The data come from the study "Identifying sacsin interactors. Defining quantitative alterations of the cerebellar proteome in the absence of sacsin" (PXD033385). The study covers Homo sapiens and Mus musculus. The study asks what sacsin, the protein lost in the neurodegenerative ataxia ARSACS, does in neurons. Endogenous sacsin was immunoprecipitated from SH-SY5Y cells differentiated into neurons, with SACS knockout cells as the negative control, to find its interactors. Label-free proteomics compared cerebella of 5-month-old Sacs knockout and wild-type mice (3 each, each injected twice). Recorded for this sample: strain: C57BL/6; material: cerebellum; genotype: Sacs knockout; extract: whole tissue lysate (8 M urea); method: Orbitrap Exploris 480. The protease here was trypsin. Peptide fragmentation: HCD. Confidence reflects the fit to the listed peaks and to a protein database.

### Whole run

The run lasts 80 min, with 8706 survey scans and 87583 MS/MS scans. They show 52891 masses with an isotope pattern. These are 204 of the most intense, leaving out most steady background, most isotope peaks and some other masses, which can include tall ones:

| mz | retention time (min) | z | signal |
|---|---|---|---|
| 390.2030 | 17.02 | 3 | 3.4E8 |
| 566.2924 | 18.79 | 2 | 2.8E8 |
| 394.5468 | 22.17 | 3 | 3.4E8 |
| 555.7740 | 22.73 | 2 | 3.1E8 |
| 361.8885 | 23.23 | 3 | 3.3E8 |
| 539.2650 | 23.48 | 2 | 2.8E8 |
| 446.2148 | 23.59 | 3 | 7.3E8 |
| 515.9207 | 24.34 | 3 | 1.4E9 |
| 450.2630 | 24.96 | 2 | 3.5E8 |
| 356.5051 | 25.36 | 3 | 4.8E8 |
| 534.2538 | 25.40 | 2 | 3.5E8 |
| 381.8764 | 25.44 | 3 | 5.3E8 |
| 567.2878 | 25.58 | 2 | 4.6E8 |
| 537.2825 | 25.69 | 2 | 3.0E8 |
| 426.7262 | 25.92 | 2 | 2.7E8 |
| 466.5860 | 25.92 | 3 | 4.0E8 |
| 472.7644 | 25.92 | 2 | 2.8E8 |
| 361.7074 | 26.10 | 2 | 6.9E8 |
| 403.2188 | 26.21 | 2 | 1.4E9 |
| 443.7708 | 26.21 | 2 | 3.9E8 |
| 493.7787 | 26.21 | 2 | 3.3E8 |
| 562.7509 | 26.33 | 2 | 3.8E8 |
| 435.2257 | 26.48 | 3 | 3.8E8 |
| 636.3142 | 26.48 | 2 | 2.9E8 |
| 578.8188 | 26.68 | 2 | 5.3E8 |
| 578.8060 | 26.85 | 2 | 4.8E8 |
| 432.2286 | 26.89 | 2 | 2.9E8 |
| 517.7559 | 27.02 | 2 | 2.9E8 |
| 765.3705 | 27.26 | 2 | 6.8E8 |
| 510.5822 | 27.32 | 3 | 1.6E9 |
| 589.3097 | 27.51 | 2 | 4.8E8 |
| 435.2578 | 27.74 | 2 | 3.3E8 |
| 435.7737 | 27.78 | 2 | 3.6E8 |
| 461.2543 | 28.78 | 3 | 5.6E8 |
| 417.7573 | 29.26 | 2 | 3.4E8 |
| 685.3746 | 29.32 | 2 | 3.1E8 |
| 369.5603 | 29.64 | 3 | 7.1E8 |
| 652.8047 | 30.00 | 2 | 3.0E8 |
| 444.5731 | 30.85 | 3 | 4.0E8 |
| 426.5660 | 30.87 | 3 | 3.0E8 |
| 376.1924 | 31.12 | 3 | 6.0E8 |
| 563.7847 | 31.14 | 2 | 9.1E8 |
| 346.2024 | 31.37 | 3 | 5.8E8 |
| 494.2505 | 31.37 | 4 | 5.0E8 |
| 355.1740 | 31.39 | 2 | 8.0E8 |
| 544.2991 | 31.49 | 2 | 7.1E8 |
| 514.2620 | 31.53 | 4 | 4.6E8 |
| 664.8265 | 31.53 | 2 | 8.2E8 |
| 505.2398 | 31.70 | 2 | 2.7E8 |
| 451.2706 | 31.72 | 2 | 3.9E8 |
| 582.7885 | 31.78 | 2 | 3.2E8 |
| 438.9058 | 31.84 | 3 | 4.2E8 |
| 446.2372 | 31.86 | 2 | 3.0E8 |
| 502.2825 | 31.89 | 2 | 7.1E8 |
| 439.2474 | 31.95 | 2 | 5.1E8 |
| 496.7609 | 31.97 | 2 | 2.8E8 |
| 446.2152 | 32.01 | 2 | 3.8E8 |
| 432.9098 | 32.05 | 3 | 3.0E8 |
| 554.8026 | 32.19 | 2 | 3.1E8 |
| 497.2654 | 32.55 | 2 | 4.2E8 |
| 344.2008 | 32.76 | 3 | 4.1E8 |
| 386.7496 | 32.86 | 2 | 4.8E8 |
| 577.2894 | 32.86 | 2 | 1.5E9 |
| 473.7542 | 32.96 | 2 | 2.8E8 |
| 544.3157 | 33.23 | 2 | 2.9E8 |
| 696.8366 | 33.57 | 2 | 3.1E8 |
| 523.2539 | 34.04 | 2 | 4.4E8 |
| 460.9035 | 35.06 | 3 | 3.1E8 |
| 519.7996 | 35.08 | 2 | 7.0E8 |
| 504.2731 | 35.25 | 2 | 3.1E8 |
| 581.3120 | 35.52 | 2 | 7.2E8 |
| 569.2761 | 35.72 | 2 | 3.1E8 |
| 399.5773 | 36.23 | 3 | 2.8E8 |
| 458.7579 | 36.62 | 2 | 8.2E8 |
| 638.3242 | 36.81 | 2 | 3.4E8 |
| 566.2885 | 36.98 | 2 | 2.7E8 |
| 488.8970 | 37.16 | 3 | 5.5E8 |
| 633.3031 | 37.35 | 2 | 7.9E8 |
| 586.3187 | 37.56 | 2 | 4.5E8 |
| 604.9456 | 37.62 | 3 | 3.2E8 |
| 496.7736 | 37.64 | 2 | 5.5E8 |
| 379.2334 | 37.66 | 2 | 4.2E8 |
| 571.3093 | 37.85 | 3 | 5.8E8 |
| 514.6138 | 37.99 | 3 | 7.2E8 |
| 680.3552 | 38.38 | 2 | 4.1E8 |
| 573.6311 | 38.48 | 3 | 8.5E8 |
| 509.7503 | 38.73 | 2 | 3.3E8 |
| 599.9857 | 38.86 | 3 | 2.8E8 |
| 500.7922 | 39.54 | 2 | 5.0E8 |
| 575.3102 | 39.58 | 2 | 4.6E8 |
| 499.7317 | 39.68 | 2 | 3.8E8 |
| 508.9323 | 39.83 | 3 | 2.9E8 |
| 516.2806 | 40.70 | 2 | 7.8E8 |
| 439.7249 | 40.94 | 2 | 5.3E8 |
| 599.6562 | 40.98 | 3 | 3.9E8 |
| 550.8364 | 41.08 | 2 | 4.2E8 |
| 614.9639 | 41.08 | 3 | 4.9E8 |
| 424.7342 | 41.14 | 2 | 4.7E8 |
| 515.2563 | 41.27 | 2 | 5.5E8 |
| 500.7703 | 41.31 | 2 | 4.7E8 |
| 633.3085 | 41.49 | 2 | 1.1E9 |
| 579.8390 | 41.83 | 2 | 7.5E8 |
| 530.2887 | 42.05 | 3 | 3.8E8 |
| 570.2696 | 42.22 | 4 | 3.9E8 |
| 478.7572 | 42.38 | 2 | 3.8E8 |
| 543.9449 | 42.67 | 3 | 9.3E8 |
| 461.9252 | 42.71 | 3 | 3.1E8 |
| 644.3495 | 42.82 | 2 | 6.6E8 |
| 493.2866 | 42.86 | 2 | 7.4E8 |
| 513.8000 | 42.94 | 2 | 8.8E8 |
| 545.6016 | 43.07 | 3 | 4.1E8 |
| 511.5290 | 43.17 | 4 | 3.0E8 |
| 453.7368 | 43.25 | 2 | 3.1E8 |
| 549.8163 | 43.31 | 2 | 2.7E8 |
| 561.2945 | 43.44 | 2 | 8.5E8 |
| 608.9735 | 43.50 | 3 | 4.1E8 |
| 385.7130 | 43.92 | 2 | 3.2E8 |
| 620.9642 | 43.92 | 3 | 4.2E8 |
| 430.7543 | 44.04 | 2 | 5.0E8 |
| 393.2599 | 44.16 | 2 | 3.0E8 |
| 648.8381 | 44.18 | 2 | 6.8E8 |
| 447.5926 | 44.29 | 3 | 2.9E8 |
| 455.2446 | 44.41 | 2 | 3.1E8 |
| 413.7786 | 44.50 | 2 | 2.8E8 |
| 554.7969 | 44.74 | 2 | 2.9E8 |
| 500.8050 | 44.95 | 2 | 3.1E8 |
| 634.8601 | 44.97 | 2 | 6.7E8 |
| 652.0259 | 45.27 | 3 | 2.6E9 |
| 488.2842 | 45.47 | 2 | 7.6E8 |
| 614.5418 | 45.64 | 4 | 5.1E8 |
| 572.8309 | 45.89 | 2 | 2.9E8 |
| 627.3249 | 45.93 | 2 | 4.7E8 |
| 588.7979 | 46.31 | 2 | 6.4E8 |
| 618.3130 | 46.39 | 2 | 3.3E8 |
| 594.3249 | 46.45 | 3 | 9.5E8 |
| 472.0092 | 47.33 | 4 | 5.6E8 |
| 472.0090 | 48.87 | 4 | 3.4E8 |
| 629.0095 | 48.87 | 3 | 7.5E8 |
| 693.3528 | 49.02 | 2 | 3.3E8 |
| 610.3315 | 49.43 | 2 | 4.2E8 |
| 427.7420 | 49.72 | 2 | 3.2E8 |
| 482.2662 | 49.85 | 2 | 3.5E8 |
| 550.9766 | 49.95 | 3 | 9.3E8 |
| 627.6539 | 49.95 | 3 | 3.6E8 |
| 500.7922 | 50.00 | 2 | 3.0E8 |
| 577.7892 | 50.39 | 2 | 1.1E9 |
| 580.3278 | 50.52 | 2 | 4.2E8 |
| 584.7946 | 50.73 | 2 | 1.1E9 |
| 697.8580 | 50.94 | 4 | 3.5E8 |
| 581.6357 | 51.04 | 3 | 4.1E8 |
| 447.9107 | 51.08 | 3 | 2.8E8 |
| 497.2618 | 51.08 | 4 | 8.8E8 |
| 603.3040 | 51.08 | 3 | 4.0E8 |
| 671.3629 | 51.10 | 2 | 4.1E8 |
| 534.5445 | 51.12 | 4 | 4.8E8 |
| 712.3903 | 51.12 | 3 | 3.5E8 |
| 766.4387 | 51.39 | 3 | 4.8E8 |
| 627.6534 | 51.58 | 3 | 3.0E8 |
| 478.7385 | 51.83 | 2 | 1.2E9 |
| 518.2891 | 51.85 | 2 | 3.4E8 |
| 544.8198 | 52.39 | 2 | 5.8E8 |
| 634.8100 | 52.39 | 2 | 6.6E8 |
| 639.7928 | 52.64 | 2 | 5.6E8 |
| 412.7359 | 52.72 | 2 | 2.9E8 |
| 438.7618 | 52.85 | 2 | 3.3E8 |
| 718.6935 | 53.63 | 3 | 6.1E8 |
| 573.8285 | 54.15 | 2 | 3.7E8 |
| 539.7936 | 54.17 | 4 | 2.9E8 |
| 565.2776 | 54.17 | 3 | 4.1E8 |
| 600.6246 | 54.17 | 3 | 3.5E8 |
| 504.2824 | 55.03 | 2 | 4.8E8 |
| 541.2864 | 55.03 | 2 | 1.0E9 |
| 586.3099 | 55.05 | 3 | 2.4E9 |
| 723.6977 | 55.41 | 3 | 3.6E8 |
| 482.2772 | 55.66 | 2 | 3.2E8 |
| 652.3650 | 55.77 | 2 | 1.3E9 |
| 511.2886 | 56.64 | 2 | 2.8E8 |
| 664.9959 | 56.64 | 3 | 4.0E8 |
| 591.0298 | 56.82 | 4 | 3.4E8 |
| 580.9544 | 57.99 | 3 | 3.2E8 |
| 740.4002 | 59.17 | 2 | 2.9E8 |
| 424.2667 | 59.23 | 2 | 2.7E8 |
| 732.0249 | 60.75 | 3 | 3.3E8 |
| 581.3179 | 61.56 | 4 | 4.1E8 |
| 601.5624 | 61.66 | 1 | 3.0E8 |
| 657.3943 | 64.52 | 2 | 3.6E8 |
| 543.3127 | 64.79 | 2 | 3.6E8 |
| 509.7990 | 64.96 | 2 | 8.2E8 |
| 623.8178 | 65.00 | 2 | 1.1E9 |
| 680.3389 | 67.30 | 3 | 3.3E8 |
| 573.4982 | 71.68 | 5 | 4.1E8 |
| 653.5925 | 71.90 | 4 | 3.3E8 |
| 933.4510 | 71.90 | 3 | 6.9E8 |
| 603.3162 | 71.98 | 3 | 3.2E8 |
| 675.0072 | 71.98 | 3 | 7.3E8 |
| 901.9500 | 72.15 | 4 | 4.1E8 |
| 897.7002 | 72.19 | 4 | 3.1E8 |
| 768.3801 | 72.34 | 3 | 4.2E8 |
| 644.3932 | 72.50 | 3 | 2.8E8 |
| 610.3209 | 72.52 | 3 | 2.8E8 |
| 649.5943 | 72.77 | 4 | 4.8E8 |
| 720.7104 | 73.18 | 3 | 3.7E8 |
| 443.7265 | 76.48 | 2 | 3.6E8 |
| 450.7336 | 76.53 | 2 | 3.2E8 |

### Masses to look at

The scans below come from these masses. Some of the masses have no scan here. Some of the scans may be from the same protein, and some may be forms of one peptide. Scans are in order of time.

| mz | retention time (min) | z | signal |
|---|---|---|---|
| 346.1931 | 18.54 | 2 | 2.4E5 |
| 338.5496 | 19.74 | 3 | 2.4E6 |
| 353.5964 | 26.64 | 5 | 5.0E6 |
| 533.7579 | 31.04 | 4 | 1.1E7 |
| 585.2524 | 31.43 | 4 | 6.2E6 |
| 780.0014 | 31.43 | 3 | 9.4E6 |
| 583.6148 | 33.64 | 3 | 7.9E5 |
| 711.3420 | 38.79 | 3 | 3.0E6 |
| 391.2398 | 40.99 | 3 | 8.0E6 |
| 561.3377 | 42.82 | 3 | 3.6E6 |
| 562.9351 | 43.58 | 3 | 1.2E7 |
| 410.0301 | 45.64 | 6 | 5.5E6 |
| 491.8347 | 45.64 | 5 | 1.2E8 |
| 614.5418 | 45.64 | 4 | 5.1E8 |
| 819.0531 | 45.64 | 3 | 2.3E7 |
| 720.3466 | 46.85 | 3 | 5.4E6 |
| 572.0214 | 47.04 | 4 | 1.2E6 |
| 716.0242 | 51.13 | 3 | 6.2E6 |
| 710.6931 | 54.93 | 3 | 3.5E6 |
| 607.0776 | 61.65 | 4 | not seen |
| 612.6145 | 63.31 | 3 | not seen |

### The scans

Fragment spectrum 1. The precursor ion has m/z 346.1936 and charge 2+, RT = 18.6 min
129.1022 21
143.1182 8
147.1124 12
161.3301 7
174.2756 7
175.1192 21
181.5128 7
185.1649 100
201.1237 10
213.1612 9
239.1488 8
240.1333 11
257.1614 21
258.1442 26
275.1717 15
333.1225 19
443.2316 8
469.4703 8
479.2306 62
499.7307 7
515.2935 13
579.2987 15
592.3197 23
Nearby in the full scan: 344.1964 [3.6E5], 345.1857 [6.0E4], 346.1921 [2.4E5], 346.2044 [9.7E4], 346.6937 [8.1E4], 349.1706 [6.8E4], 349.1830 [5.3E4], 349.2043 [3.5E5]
Ion assignments: 147.1124 = y1 +K, 275.1717 = y3 +AG, 479.2306 = y5 +M(ox)G, 592.3197 = y6 +I, 213.1612 = b2 +VI, 129.1022 = y1-H2O, 257.1614 = y3-H2O, 258.1442 = y3-NH3, 185.1649 = a2, 333.1225 = internal M(ox)GAG
Match: VIM(ox)GAGK
Confidence: probable

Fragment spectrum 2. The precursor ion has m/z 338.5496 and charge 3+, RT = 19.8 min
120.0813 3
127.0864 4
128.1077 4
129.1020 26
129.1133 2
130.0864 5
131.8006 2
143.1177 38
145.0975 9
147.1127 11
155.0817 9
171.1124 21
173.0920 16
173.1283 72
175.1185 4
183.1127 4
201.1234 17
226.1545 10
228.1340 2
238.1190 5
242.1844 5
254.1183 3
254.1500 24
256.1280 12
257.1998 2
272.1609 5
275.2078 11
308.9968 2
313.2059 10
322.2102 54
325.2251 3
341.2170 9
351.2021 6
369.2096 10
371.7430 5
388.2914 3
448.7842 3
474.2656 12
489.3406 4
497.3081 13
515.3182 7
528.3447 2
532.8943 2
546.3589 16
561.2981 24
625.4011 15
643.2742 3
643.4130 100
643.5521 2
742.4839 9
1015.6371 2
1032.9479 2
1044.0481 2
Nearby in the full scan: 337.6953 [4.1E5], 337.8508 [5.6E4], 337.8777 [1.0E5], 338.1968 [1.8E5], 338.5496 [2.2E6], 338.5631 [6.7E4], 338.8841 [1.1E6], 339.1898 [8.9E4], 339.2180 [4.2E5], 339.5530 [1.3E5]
Ion assignments: 147.1127 = y1 +K, 275.2078 = y2 +K, 388.2914 = y3 +L, 489.3406 = y4 +T, 546.3589 = y5 +G, 643.4130 = y6 +P, 322.2102 = y6^2+, 742.4839 = y7 +V, 371.7430 = y7^2+, 171.1124 = b2 +VA, 272.1609 = b3 +T, 129.1020 = y1-H2O, 130.0864 = y1-NH3, 528.3447 = y5-H2O, 625.4011 = y6-H2O, 313.2059 = y6-H2O^2+, 448.7842 = y9-H2O^2+, 254.1500 = b3-H2O, 143.1177 = a2, 127.0864 = internal PG-CO, 145.0975 = internal AT-CO, 155.0817 = internal PG, 173.0920 = internal AT, 173.1283 = internal TV-CO, 183.1127 = internal TV-H2O, 201.1234 = internal TV, 238.1190 = internal PGT-H2O, 242.1844 = internal LK, 256.1280 = internal PGT, 497.3081 = internal PGTLK
Match: VATVPGTLKK
Confidence: confident

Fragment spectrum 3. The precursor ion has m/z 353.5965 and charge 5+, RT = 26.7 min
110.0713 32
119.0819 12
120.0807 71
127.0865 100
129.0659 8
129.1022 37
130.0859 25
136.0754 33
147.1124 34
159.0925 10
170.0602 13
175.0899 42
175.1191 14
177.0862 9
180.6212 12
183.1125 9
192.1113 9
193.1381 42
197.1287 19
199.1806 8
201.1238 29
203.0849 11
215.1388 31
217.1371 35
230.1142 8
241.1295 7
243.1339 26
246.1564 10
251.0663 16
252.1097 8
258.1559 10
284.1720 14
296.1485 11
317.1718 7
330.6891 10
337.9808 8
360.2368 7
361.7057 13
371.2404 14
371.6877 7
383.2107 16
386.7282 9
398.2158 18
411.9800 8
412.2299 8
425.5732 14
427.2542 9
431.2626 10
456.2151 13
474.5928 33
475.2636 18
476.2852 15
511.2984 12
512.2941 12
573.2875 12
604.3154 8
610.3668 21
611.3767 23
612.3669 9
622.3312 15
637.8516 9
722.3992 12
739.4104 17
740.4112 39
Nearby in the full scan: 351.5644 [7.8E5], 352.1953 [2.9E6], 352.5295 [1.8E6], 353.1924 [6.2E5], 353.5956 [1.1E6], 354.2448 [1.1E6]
Ion assignments: 147.1124 = y1 +K, 360.2368 = y3 +GR, 180.6212 = y3^2+, 475.2636 = y4 +D, 159.0925 = y4^3+, 622.3312 = y5 +F, 637.8516 = y11^2+, 425.5732 = y11^3+, 474.5928 = y12^3+ +F, 512.2941 = y13^3+ +I, 230.1142 = b2 +TQ, 129.1022 = y1-H2O, 130.0859 = y1-NH3, 604.3154 = y5-H2O, 120.0807 = imm F
Match: TQIFGDRKPVFDGRK
Confidence: confident
Further peaks fit a co-eluting peptide: AMIEVINHK, 3+, precursor 352.20. Ions: 203.0849 = b2, 284.1720 = y2, 398.2158 = y3, 511.2984 = y4, 610.3668 = y5, 739.4104 = y6

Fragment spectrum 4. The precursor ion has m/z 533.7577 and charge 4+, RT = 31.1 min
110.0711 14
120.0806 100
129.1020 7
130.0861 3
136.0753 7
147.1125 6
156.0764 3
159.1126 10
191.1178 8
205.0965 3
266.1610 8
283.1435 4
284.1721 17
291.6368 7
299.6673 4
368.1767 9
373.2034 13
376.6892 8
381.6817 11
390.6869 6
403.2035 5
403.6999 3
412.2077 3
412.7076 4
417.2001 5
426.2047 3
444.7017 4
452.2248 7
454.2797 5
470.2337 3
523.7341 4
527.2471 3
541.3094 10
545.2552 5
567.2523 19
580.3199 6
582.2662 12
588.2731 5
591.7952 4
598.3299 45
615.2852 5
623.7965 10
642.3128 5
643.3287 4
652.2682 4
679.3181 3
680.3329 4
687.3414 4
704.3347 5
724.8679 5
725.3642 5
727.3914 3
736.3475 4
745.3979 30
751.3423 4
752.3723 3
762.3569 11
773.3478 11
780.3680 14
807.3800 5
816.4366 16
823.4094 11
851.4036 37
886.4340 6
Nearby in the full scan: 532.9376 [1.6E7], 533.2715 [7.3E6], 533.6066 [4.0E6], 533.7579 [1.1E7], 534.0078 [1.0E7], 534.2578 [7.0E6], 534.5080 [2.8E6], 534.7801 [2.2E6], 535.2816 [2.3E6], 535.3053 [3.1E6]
Ion assignments: 652.2682 = y6, 751.3423 = y7 +V, 444.7017 = y8^2+ +H, 523.7341 = y10^2+ +GT, 567.2523 = y11^2+ +S, 623.7965 = y12^2+ +L, 680.3329 = y13^2+ +L, 545.2552 = b5, 642.3128 = b6 +P, 773.3478 = b7 +M, 886.4340 = b8 +L, 588.2731 = y6-CH4SO, 687.3414 = y7-CH4SO, 591.7952 = y12-CH4SO^2+, 615.2852 = y12-NH3^2+, 527.2471 = b5-H2O, 159.1126 = a2, 110.0711 = imm H
Match: SVDKDPMLLSGTHVM(ox)EGSGR
Confidence: probable
Further peaks fit a co-eluting peptide: FYRDPTAFGSGIHK, 3+, precursor 532.60. Ions: 147.1125 = y1, 284.1721 = y2, 454.2797 = y4, 541.3094 = y5, 582.2662 = b4, 598.3299 = y6, 679.3181 = b5, 745.3979 = y7, 780.3680 = b6, 816.4366 = y8, 851.4036 = b7

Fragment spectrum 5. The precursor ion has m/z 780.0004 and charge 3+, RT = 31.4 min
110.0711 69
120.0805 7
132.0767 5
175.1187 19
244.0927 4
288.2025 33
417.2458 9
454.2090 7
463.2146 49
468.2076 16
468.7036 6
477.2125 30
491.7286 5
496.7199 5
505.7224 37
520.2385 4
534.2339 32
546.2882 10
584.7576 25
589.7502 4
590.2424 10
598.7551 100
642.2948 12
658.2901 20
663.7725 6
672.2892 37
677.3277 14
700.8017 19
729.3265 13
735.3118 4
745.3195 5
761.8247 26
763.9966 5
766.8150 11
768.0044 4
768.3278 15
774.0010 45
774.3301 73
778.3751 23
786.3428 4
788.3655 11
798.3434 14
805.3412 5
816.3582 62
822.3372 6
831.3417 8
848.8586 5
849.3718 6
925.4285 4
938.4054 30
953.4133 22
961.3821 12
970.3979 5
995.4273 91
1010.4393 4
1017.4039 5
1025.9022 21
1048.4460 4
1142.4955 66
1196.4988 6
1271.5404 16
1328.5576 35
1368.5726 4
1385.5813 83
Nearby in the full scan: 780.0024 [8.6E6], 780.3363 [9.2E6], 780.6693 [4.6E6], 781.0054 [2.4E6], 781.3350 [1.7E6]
Ion assignments: 175.1187 = y1 +R, 288.2025 = y2 +L, 417.2458 = y3 +E, 546.2882 = y4 +E, 677.3277 = y5 +M, 778.3751 = y6 +T, 938.4054 = y7 +C(cam), 995.4273 = y8 +G, 1142.4955 = y9 +F, 1271.5404 = y10 +E, 1328.5576 = y11 +G, 1385.5813 = y12 +G, 761.8247 = y13^2+ +H, 805.3412 = y14^2+ +S, 848.8586 = y15^2+ +S, 970.3979 = y17^2+ +NE, 1048.4460 = y18^2+ +R, 642.2948 = b5, 729.3265 = b6 +S, 816.3582 = b7 +S, 953.4133 = b8 +H, 477.2125 = b8^2+, 1010.4393 = b9 +G, 505.7224 = b9^2+, 534.2339 = b10^2+ +G, 1196.4988 = b11 +E, 598.7551 = b11^2+, 672.2892 = b12^2+ +F, 700.8017 = b13^2+ +G, 831.3417 = b15^2+ +C(cam)T, 961.3821 = b17^2+ +ME, 1025.9022 = b18^2+ +E, 798.3434 = b7-H2O, 468.2076 = b8-H2O^2+, 468.7036 = b8-NH3^2+, 496.7199 = b9-H2O^2+, 589.7502 = b11-H2O^2+, 590.2424 = b11-NH3^2+, 663.7725 = b12-NH3^2+, 822.3372 = b15-H2O^2+, 788.3655 = a7, 925.4285 = a8, 774.0010 = prec-H2O^3+, 774.3301 = prec-NH3^3+, 244.0927 = internal NE, 110.0711 = imm H, 120.0805 = imm F
Match: NQRNESSHGGEFGC(cam)TMEELR
Confidence: confident

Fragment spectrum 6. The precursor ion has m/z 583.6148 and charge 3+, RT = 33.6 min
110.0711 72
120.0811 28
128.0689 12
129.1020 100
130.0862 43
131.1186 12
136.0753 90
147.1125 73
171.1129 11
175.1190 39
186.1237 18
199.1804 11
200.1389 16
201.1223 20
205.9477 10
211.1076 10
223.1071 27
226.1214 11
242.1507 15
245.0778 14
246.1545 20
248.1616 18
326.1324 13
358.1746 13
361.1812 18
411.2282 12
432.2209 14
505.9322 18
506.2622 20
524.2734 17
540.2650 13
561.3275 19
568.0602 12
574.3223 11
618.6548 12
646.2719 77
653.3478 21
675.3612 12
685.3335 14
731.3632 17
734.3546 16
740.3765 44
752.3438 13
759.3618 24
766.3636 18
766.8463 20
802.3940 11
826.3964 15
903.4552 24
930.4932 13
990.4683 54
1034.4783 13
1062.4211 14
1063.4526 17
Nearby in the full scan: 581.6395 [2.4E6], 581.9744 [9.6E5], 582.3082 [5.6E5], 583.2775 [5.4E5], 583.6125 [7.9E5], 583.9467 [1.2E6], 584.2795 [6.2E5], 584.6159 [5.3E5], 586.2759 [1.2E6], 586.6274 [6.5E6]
Ion assignments: 147.1125 = y1 +K, 248.1616 = y2 +T, 411.2282 = y3 +Y, 540.2650 = y4 +E, 653.3478 = y5 +L, 740.3765 = y6 +S, 903.4552 = y7 +Y, 990.4683 = y8 +S, 646.2719 = b6, 759.3618 = b7 +L, 129.1020 = y1-H2O, 130.0862 = y1-NH3, 731.3632 = a7, 136.0753 = imm Y
Match: TRGC(cam)NGLSYSLEYTK
Confidence: confident

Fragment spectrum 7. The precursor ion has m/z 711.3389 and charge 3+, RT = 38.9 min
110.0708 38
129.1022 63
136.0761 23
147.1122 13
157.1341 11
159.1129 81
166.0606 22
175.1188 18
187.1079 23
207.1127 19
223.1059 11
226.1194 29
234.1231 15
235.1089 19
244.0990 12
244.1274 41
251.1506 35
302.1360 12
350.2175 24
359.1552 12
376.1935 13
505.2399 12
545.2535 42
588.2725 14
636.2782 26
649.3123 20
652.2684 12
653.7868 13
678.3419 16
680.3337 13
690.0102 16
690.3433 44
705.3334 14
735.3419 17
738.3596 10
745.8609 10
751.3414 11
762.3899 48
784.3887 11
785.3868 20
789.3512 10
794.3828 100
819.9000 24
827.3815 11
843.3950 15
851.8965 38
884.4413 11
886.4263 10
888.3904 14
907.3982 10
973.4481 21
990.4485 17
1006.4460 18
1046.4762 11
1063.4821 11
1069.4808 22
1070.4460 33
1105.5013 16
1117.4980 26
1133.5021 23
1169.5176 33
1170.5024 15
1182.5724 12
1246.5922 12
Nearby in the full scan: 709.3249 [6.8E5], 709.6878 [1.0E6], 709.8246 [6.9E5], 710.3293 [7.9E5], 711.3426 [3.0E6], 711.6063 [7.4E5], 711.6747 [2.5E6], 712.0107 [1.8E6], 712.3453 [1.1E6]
Same neutral mass as scan 4, at another charge, but 8 min later. Shared peaks include scan 4's b5, b8, y6, y7 and y13^2+.
Ion assignments: 175.1188 = y1 +R, 376.1935 = y4 +GSG, 505.2399 = y5 +E, 652.2684 = y6 +M(ox), 751.3414 = y7 +V, 888.3904 = y8 +H, 1046.4762 = y10 +GT, 1133.5021 = y11 +S, 1246.5922 = y12 +L, 680.3337 = y13^2+ +L, 745.8609 = y14^2+ +M, 794.3828 = y15^2+ +P, 851.8965 = y16^2+ +D, 973.4481 = y18^2+ +DK, 649.3123 = y18^3+, 187.1079 = b2 +SV, 302.1360 = b3 +D, 545.2535 = b5 +KD, 886.4263 = b8 +PML, 588.2725 = y6-CH4SO, 762.3899 = y15-CH4SO^2+, 785.3868 = y15-H2O^2+, 819.9000 = y16-CH4SO^2+, 843.3950 = y16-NH3^2+, 159.1129 = a2, 690.0102 = prec-CH4SO^3+, 705.3334 = prec-H2O^3+, 359.1552 = internal DKD, 110.0708 = imm H
Match: SVDKDPMLLSGTHVM(ox)EGSGR
Confidence: confident

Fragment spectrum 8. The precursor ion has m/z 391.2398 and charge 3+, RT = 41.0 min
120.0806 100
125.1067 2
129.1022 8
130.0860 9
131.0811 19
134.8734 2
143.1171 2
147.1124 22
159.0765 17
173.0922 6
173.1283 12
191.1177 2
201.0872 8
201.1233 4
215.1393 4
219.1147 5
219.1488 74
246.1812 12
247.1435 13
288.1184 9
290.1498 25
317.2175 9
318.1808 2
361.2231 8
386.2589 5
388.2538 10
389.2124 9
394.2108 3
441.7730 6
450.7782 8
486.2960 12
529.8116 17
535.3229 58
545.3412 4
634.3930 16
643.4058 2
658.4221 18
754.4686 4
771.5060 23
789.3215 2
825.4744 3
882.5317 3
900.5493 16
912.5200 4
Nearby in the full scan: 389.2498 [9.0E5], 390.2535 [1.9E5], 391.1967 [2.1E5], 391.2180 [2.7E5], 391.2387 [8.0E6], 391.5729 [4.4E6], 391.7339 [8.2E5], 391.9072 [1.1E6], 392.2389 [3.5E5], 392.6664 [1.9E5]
Ion assignments: 147.1124 = y1 +K, 545.3412 = y4 +RLE, 658.4221 = y5 +L, 771.5060 = y6 +I, 386.2589 = y6^2+, 900.5493 = y7 +E, 450.7782 = y7^2+, 486.2960 = y8^2+ +A, 529.8116 = y9^2+ +S, 201.1233 = b2 +LS, 129.1022 = y1-H2O, 130.0860 = y1-NH3, 882.5317 = y7-H2O, 441.7730 = y7-H2O^2+, 173.1283 = a2, 288.1184 = internal SAE
Match: LSAEILRLEK
Confidence: confident

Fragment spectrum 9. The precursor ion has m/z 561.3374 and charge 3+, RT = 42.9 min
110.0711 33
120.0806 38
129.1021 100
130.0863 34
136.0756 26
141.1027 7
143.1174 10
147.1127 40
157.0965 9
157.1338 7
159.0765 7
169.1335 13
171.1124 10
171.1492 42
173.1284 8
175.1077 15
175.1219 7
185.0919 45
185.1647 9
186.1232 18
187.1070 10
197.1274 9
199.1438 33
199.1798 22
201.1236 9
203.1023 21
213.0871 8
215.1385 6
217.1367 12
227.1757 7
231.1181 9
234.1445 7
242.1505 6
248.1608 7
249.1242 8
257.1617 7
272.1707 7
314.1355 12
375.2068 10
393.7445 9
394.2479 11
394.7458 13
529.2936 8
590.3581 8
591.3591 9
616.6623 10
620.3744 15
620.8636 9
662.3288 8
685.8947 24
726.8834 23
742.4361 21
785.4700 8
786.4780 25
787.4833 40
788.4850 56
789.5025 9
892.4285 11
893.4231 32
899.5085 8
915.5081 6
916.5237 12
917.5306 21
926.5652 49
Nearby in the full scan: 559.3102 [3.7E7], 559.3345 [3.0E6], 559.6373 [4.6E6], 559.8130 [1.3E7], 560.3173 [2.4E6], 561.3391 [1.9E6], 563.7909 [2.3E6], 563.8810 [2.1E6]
Ion assignments: 147.1127 = y1 +K, 248.1608 = y2 +T, 926.5652 = y9, 620.3744 = y13^2+, 685.8947 = y14^2+ +M, 742.4361 = y15^2+ +I, 199.1438 = b2 +VV, 129.1021 = y1-H2O, 130.0863 = y1-NH3, 171.1492 = a2, 242.1505 = internal AAV, 257.1617 = internal AGK
Match: VVIMGAGKPAAVVLQTK
Confidence: probable

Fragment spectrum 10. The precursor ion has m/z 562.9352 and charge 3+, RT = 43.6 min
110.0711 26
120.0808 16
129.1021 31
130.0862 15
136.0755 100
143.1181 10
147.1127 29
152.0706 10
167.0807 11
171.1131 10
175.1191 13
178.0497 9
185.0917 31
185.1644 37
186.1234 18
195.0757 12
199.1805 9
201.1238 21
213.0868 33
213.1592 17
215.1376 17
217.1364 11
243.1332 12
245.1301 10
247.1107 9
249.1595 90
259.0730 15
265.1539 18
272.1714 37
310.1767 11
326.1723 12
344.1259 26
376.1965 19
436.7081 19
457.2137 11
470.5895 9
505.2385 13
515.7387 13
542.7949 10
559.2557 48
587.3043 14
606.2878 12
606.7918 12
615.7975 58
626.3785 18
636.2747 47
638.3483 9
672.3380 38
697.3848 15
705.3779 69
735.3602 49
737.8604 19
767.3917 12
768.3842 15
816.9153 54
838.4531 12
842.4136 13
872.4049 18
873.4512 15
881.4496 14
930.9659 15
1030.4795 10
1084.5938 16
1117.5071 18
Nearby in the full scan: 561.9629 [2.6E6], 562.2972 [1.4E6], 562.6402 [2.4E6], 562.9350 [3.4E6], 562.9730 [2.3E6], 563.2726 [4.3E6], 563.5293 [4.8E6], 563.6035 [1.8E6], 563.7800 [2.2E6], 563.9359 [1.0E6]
Compared with scan 7, the neutral mass is about 445.21 Da lighter. The peaks in common include scan 7's y1, y4 and y5.
Ion assignments: 175.1191 = y1 +R, 376.1965 = y4 +GSG, 505.2385 = y5 +E, 636.2747 = y6 +M, 872.4049 = y8 +HV, 436.7081 = y8^2+, 1030.4795 = y10 +GT, 515.7387 = y10^2+, 1117.5071 = y11 +S, 559.2557 = y11^2+, 615.7975 = y12^2+ +L, 672.3380 = y13^2+ +L, 737.8604 = y14^2+ +M, 213.0868 = b2 +DP, 344.1259 = b3 +M, 457.2137 = b4 +L, 606.7918 = y12-H2O^2+, 195.0757 = b2-H2O, 185.0917 = a2, 110.0711 = imm H
Match: DPMLLSGTHVMEGSGR
Confidence: confident

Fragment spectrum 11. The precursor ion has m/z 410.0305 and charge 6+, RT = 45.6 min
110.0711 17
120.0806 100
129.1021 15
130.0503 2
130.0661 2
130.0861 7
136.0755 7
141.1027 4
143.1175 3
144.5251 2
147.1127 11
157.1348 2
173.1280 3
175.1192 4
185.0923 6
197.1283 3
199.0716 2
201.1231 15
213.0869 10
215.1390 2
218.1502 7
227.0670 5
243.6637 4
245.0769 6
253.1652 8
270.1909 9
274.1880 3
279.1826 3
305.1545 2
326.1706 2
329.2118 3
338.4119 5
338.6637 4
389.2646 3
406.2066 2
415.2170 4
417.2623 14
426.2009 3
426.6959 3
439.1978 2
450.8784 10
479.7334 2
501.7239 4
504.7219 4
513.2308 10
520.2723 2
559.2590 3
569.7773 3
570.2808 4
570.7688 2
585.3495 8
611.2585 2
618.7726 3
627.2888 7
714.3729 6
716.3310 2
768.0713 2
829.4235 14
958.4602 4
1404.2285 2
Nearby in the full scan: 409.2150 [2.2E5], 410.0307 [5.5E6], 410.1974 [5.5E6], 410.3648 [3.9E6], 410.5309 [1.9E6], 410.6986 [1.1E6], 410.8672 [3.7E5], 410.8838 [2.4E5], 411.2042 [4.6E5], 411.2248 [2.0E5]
Ion assignments: 147.1127 = y1 +K, 218.1502 = y2 +A, 426.2009 = y7^2+, 513.2308 = y9^2+ +SS, 569.7773 = y10^2+ +L, 627.2888 = y11^2+ +D, 450.8784 = y12^3+ +P, 270.1909 = b2 +LR, 417.2623 = b3 +F, 585.3495 = b5 +PA, 829.4235 = b7 +ED, 415.2170 = b7^2+, 958.4602 = b8 +E, 479.7334 = b8^2+, 129.1021 = y1-H2O, 130.0861 = y1-NH3, 201.1231 = y2-NH3, 504.7219 = y9-NH3^2+, 618.7726 = y11-NH3^2+, 253.1652 = b2-NH3, 406.2066 = b7-H2O^2+, 389.2646 = a3, 185.0923 = internal PD-CO, 213.0869 = internal PD, 227.0670 = internal ED-H2O, 245.0769 = internal ED, 326.1706 = internal PDL, 110.0711 = imm H, 120.0806 = imm F, 570.2808 = y10^2+ iso1
Match: LRFPAEDEFPDLSSHNNHMAK
Confidence: probable

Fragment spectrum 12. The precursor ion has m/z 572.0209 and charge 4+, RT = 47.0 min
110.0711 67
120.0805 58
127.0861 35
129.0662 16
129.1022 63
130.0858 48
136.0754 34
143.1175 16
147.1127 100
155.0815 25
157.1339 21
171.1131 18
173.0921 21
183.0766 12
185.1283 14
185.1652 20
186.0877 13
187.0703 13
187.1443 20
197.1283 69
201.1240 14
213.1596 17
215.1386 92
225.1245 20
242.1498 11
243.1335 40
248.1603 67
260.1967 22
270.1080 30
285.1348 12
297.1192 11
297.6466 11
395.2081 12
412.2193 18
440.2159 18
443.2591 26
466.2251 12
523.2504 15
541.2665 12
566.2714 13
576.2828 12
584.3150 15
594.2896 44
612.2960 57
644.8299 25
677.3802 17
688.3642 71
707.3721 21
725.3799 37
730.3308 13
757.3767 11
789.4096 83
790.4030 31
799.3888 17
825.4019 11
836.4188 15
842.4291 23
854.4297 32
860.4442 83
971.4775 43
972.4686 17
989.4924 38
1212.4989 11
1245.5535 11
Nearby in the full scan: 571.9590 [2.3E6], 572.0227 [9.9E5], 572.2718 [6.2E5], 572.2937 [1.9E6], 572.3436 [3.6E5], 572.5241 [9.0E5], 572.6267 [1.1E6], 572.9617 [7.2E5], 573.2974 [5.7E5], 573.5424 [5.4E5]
Ion assignments: 147.1127 = y1 +K, 248.1603 = y2 +T, 730.3308 = y13^2+, 243.1335 = b2 +EL, 129.1022 = y1-H2O, 130.0858 = y1-NH3, 173.0921 = y3-H2O^2+, 225.1245 = b2-H2O, 215.1386 = a2, 110.0711 = imm H, 120.0805 = imm F
Match: ELEGLFHTIDSDNTNHVDTK
Confidence: probable

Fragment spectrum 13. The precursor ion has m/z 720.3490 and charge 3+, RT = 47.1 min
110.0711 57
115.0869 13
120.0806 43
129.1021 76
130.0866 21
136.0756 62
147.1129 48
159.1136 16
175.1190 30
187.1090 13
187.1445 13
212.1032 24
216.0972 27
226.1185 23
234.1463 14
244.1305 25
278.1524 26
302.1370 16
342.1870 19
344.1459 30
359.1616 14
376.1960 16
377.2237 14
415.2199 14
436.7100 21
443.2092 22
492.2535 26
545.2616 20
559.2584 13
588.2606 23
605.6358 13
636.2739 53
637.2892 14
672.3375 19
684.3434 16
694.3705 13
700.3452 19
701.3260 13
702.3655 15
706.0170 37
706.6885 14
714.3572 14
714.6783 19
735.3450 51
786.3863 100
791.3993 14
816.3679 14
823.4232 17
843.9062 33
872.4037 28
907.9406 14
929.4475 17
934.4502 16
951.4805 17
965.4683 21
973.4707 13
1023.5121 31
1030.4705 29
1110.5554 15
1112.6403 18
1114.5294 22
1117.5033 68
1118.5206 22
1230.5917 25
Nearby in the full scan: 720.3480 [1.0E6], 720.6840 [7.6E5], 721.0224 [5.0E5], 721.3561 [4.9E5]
Relative to scan 10, the neutral mass is about 472.24 Da heavier. The peaks in common include that scan's y4, y6, y8, y8^2+, y10, y11, y11^2+ and y13^2+. Moved by the same mass: that scan's b3 to 816.3679 (b7 here), b4 to 929.4475 (b8 here).
Ion assignments: 175.1190 = y1 +R, 376.1960 = y4 +GSG, 636.2739 = y6 +ME, 735.3450 = y7 +V, 872.4037 = y8 +H, 436.7100 = y8^2+, 973.4707 = y9 +T, 1030.4705 = y10 +G, 1117.5033 = y11 +S, 559.2584 = y11^2+, 1230.5917 = y12 +L, 672.3375 = y13^2+ +L, 786.3863 = y15^2+ +PM, 843.9062 = y16^2+ +D, 907.9406 = y17^2+ +K, 605.6358 = y17^3+, 965.4683 = y18^2+ +D, 588.2606 = b5, 816.3679 = b7 +PM, 929.4475 = b8 +L, 359.1616 = y4-NH3, 212.1032 = b2-H2O, 714.6783 = prec-NH3^3+, 244.1305 = internal DK, 342.1870 = internal PML, 110.0711 = imm H
Match: (carb)-SVDKDPMLLSGTHVMEGSGR
Confidence: probable

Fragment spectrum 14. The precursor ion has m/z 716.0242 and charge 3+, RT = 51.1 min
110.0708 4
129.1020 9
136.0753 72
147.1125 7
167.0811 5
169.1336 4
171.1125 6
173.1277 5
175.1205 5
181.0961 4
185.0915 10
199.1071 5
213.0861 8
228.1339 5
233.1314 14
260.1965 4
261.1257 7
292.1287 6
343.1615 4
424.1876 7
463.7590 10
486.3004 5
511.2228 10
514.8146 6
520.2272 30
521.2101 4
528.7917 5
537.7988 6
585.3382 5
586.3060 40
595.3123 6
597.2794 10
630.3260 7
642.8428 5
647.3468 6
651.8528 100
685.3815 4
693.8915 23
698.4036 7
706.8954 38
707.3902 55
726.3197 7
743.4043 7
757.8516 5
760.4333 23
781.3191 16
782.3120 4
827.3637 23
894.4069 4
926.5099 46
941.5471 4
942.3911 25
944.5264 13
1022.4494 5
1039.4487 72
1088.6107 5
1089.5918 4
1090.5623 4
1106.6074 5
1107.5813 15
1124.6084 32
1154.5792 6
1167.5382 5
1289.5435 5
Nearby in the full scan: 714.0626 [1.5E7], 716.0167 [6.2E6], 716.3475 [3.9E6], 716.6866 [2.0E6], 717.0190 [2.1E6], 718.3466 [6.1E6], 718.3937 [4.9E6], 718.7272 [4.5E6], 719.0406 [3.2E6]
Ion assignments: 147.1125 = y1 +K, 585.3382 = y5, 926.5099 = y8 +PML, 463.7590 = y8^2+, 1124.6084 = y10 +PT, 261.1257 = b2 +M(ox)L, 424.1876 = b3 +Y, 781.3191 = b6 +QND, 894.4069 = b7 +L, 1022.4494 = b8 +Q, 129.1020 = y1-H2O, 1106.6074 = y10-H2O, 1107.5813 = y10-NH3, 233.1314 = a2, 343.1615 = internal NDL, 110.0708 = imm H, 136.0753 = imm Y
Match: M(ox)LYQNDLQPTPMLHLTSK
Confidence: probable
Further peaks fit a co-eluting peptide: KYQLNLPSYPDTEC(cam)VYR, 3+, precursor 716.02. Ions: 175.1205 = y1, 597.2794 = y4, 647.3468 = b5, 726.3197 = y5, 760.4333 = b6, 827.3637 = y6, 942.3911 = y7, 1039.4487 = y8, 1289.5435 = y10

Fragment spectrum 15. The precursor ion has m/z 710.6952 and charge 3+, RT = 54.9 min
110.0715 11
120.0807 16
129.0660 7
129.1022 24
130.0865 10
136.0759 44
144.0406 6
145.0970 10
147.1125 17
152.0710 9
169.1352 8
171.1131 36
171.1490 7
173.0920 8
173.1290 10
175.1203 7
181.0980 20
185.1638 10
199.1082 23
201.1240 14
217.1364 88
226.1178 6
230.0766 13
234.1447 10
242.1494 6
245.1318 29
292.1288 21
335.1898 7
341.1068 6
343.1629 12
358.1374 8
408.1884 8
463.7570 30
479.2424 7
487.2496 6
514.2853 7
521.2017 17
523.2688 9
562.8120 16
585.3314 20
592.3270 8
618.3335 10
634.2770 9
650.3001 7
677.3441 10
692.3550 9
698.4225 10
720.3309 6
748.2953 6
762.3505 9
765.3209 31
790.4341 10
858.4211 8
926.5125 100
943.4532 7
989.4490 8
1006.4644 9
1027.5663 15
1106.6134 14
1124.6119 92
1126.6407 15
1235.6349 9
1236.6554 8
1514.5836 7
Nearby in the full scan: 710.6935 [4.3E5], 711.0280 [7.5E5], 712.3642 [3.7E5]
Against scan 14, the neutral mass is about 15.99 Da lighter. Recurring here: that scan's y1, y5, y8, y8^2+ and y10. Shifted by that mass: that scan's b2 to 245.1318, b6 to 765.3209, b8 to 1006.4644.
Ion assignments: 147.1125 = y1 +K, 234.1447 = y2 +S, 335.1898 = y3 +T, 585.3314 = y5 +HL, 698.4225 = y6 +L, 926.5125 = y8 +PM, 463.7570 = y8^2+, 1027.5663 = y9 +T, 514.2853 = y9^2+, 1124.6119 = y10 +P, 562.8120 = y10^2+, 245.1318 = b2 +ML, 408.1884 = b3 +Y, 650.3001 = b5 +QN, 765.3209 = b6 +D, 1006.4644 = b8 +LQ, 129.1022 = y1-H2O, 130.0865 = y1-NH3, 1106.6134 = y10-H2O, 1235.6349 = y11-NH3, 618.3335 = y11-NH3^2+, 748.2953 = b6-NH3, 989.4490 = b8-NH3, 217.1364 = a2, 171.1131 = internal PT-CO, 181.0980 = internal PT-H2O, 199.1082 = internal PT, 226.1178 = internal QP, 230.0766 = internal ND, 242.1494 = internal LQ, 292.1288 = internal YQ, 343.1629 = internal NDL, 358.1374 = internal QND, 479.2424 = internal PMLH, 521.2017 = internal YQND, 592.3270 = internal PMLHL, 677.3441 = internal PTPMLH, 110.0715 = imm H, 136.0759 = imm Y
Match: MLYQNDLQPTPMLHLTSK
Confidence: confident

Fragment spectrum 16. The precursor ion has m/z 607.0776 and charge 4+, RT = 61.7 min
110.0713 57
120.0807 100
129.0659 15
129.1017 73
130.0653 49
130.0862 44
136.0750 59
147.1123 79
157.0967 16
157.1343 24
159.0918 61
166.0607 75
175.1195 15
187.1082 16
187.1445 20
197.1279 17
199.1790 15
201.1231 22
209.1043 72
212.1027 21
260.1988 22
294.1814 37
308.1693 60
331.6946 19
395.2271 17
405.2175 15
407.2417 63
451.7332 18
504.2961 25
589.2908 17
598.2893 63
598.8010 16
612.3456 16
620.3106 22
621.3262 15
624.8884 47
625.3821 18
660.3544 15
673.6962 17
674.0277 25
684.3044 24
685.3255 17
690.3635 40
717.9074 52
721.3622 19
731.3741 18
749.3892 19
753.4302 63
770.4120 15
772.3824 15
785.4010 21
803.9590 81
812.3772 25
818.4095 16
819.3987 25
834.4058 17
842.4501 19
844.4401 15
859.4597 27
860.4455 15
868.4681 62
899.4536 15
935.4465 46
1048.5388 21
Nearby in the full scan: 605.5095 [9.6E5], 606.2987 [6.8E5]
Ion assignments: 147.1123 = y1 +K, 260.1988 = y2 +L, 624.8884 = y10^2+, 717.9074 = y12^2+ +AD, 753.4302 = y13^2+ +A, 803.9590 = y14^2+ +T, 868.4681 = y15^2+ +E, 673.6962 = y17^3+ +PW, 209.1043 = b2 +AH, 308.1693 = b3 +V, 407.2417 = b4 +V, 504.2961 = b5 +P, 690.3635 = b6 +W, 819.3987 = b7 +E, 589.2908 = b11^2+, 129.1017 = y1-H2O, 130.0862 = y1-NH3, 859.4597 = y15-H2O^2+, 451.7332 = b8-H2O^2+, 772.3824 = b14-NH3^2+, 197.1279 = internal VP, 110.0713 = imm H, 159.0918 = imm W, 674.0277 = y17^3+ iso1
Match: AHVVPWETAADVRQHLQQVLK
Confidence: probable

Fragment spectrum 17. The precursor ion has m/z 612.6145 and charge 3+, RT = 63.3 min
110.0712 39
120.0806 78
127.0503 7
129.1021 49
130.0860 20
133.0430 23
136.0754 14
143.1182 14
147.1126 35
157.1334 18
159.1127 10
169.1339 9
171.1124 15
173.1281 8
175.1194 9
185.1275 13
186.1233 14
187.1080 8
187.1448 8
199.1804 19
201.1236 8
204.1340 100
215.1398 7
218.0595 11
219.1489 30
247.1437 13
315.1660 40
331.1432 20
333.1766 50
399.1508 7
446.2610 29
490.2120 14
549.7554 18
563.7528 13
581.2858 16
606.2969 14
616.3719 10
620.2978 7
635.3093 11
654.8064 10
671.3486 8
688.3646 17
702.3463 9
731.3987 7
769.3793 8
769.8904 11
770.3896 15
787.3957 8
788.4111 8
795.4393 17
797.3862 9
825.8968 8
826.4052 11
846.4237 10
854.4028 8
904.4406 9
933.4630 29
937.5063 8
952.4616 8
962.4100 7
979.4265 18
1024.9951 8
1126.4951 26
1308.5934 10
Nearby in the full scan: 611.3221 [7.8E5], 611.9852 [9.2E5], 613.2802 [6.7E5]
Ion assignments: 147.1126 = y1 +K, 204.1340 = y2 +G, 333.1766 = y3 +E, 446.2610 = y4 +L, 218.0595 = b2 +C(cam)G, 331.1432 = b3 +I, 581.2858 = b5 +IH, 979.4265 = b9, 1126.4951 = b10 +F, 563.7528 = b10^2+, 620.2978 = b11^2+ +L, 129.1021 = y1-H2O, 130.0860 = y1-NH3, 186.1233 = y2-H2O, 187.1080 = y2-NH3, 315.1660 = y3-H2O, 133.0430 = a1, 143.1182 = internal GI-CO, 171.1124 = internal GI, 399.1508 = internal PGED, 110.0712 = imm H, 120.0806 = imm F
Match: C(cam)GIIHPGEDFLC(triox)LEGK
Confidence: likely
Next best: C(cam)GILHPGEDFLC(triox)LEGK - unlikely
The I/L forms fit the peaks equally well.

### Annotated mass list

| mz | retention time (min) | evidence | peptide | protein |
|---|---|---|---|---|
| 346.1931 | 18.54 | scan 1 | VIM(ox)GAGK | Ganab (or a close relative) |
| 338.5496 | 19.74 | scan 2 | VATVPGTLKK | Rpl7 |
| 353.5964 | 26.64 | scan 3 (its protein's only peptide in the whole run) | TQIFGDRKPVFDGRK | Ago2 (rests on one peptide) |
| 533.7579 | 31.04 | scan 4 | SVDKDPMLLSGTHVM(ox)EGSGR | Atp2b2 |
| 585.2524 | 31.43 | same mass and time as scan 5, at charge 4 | NQRNESSHGGEFGC(cam)TMEELR | Atp2b2 |
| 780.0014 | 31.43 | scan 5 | NQRNESSHGGEFGC(cam)TMEELR | Atp2b2 |
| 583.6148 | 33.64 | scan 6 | TRGC(cam)NGLSYSLEYTK | Isca1 |
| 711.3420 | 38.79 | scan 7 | SVDKDPMLLSGTHVM(ox)EGSGR | Atp2b2 |
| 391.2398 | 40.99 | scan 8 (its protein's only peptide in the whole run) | LSAEILRLEK | Calcoco1 (rests on one peptide) |
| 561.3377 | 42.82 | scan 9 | VVIMGAGKPAAVVLQTK | Ganab |
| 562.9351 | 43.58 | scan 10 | DPMLLSGTHVMEGSGR | Atp2b2 (or a close relative) |
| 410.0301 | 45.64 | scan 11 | LRFPAEDEFPDLSSHNNHMAK | Ckb |
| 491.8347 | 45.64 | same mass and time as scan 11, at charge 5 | LRFPAEDEFPDLSSHNNHMAK | Ckb |
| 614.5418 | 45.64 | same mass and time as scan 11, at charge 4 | LRFPAEDEFPDLSSHNNHMAK | Ckb |
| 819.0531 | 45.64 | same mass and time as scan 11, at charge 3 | LRFPAEDEFPDLSSHNNHMAK | Ckb |
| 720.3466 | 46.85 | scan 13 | (carb)-SVDKDPMLLSGTHVMEGSGR | Atp2b2 |
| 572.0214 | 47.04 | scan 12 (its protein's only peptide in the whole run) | ELEGLFHTIDSDNTNHVDTK | Necab2 (rests on one peptide) |
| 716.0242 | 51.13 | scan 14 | M(ox)LYQNDLQPTPMLHLTSK | Cntn2 |
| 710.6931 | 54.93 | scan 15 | MLYQNDLQPTPMLHLTSK | Cntn2 |
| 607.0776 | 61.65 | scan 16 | AHVVPWETAADVRQHLQQVLK | Phospho1 |
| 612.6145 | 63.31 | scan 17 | C(cam)GIIHPGEDFLC(triox)LEGK (I or L uncertain) | Atp2b2 (or a close relative) |

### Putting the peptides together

- Scans 1 and 9: 2 peptides of Neutral alpha-glucosidase AB (Ganab, Q8BHN3). These scans cover residues 892-908 of its 944 residues. 1 of the peptides could also come from a close relative.
- Scans 4, 5, 7, 10, 13 and 17: 4 peptides of Plasma membrane calcium-transporting ATPase 2 (Atp2b2, Q9R0K7). These scans cover residues 13-32, 251-270 and 700-715 of its 1198 residues. 2 of the peptides could also come from a close relative.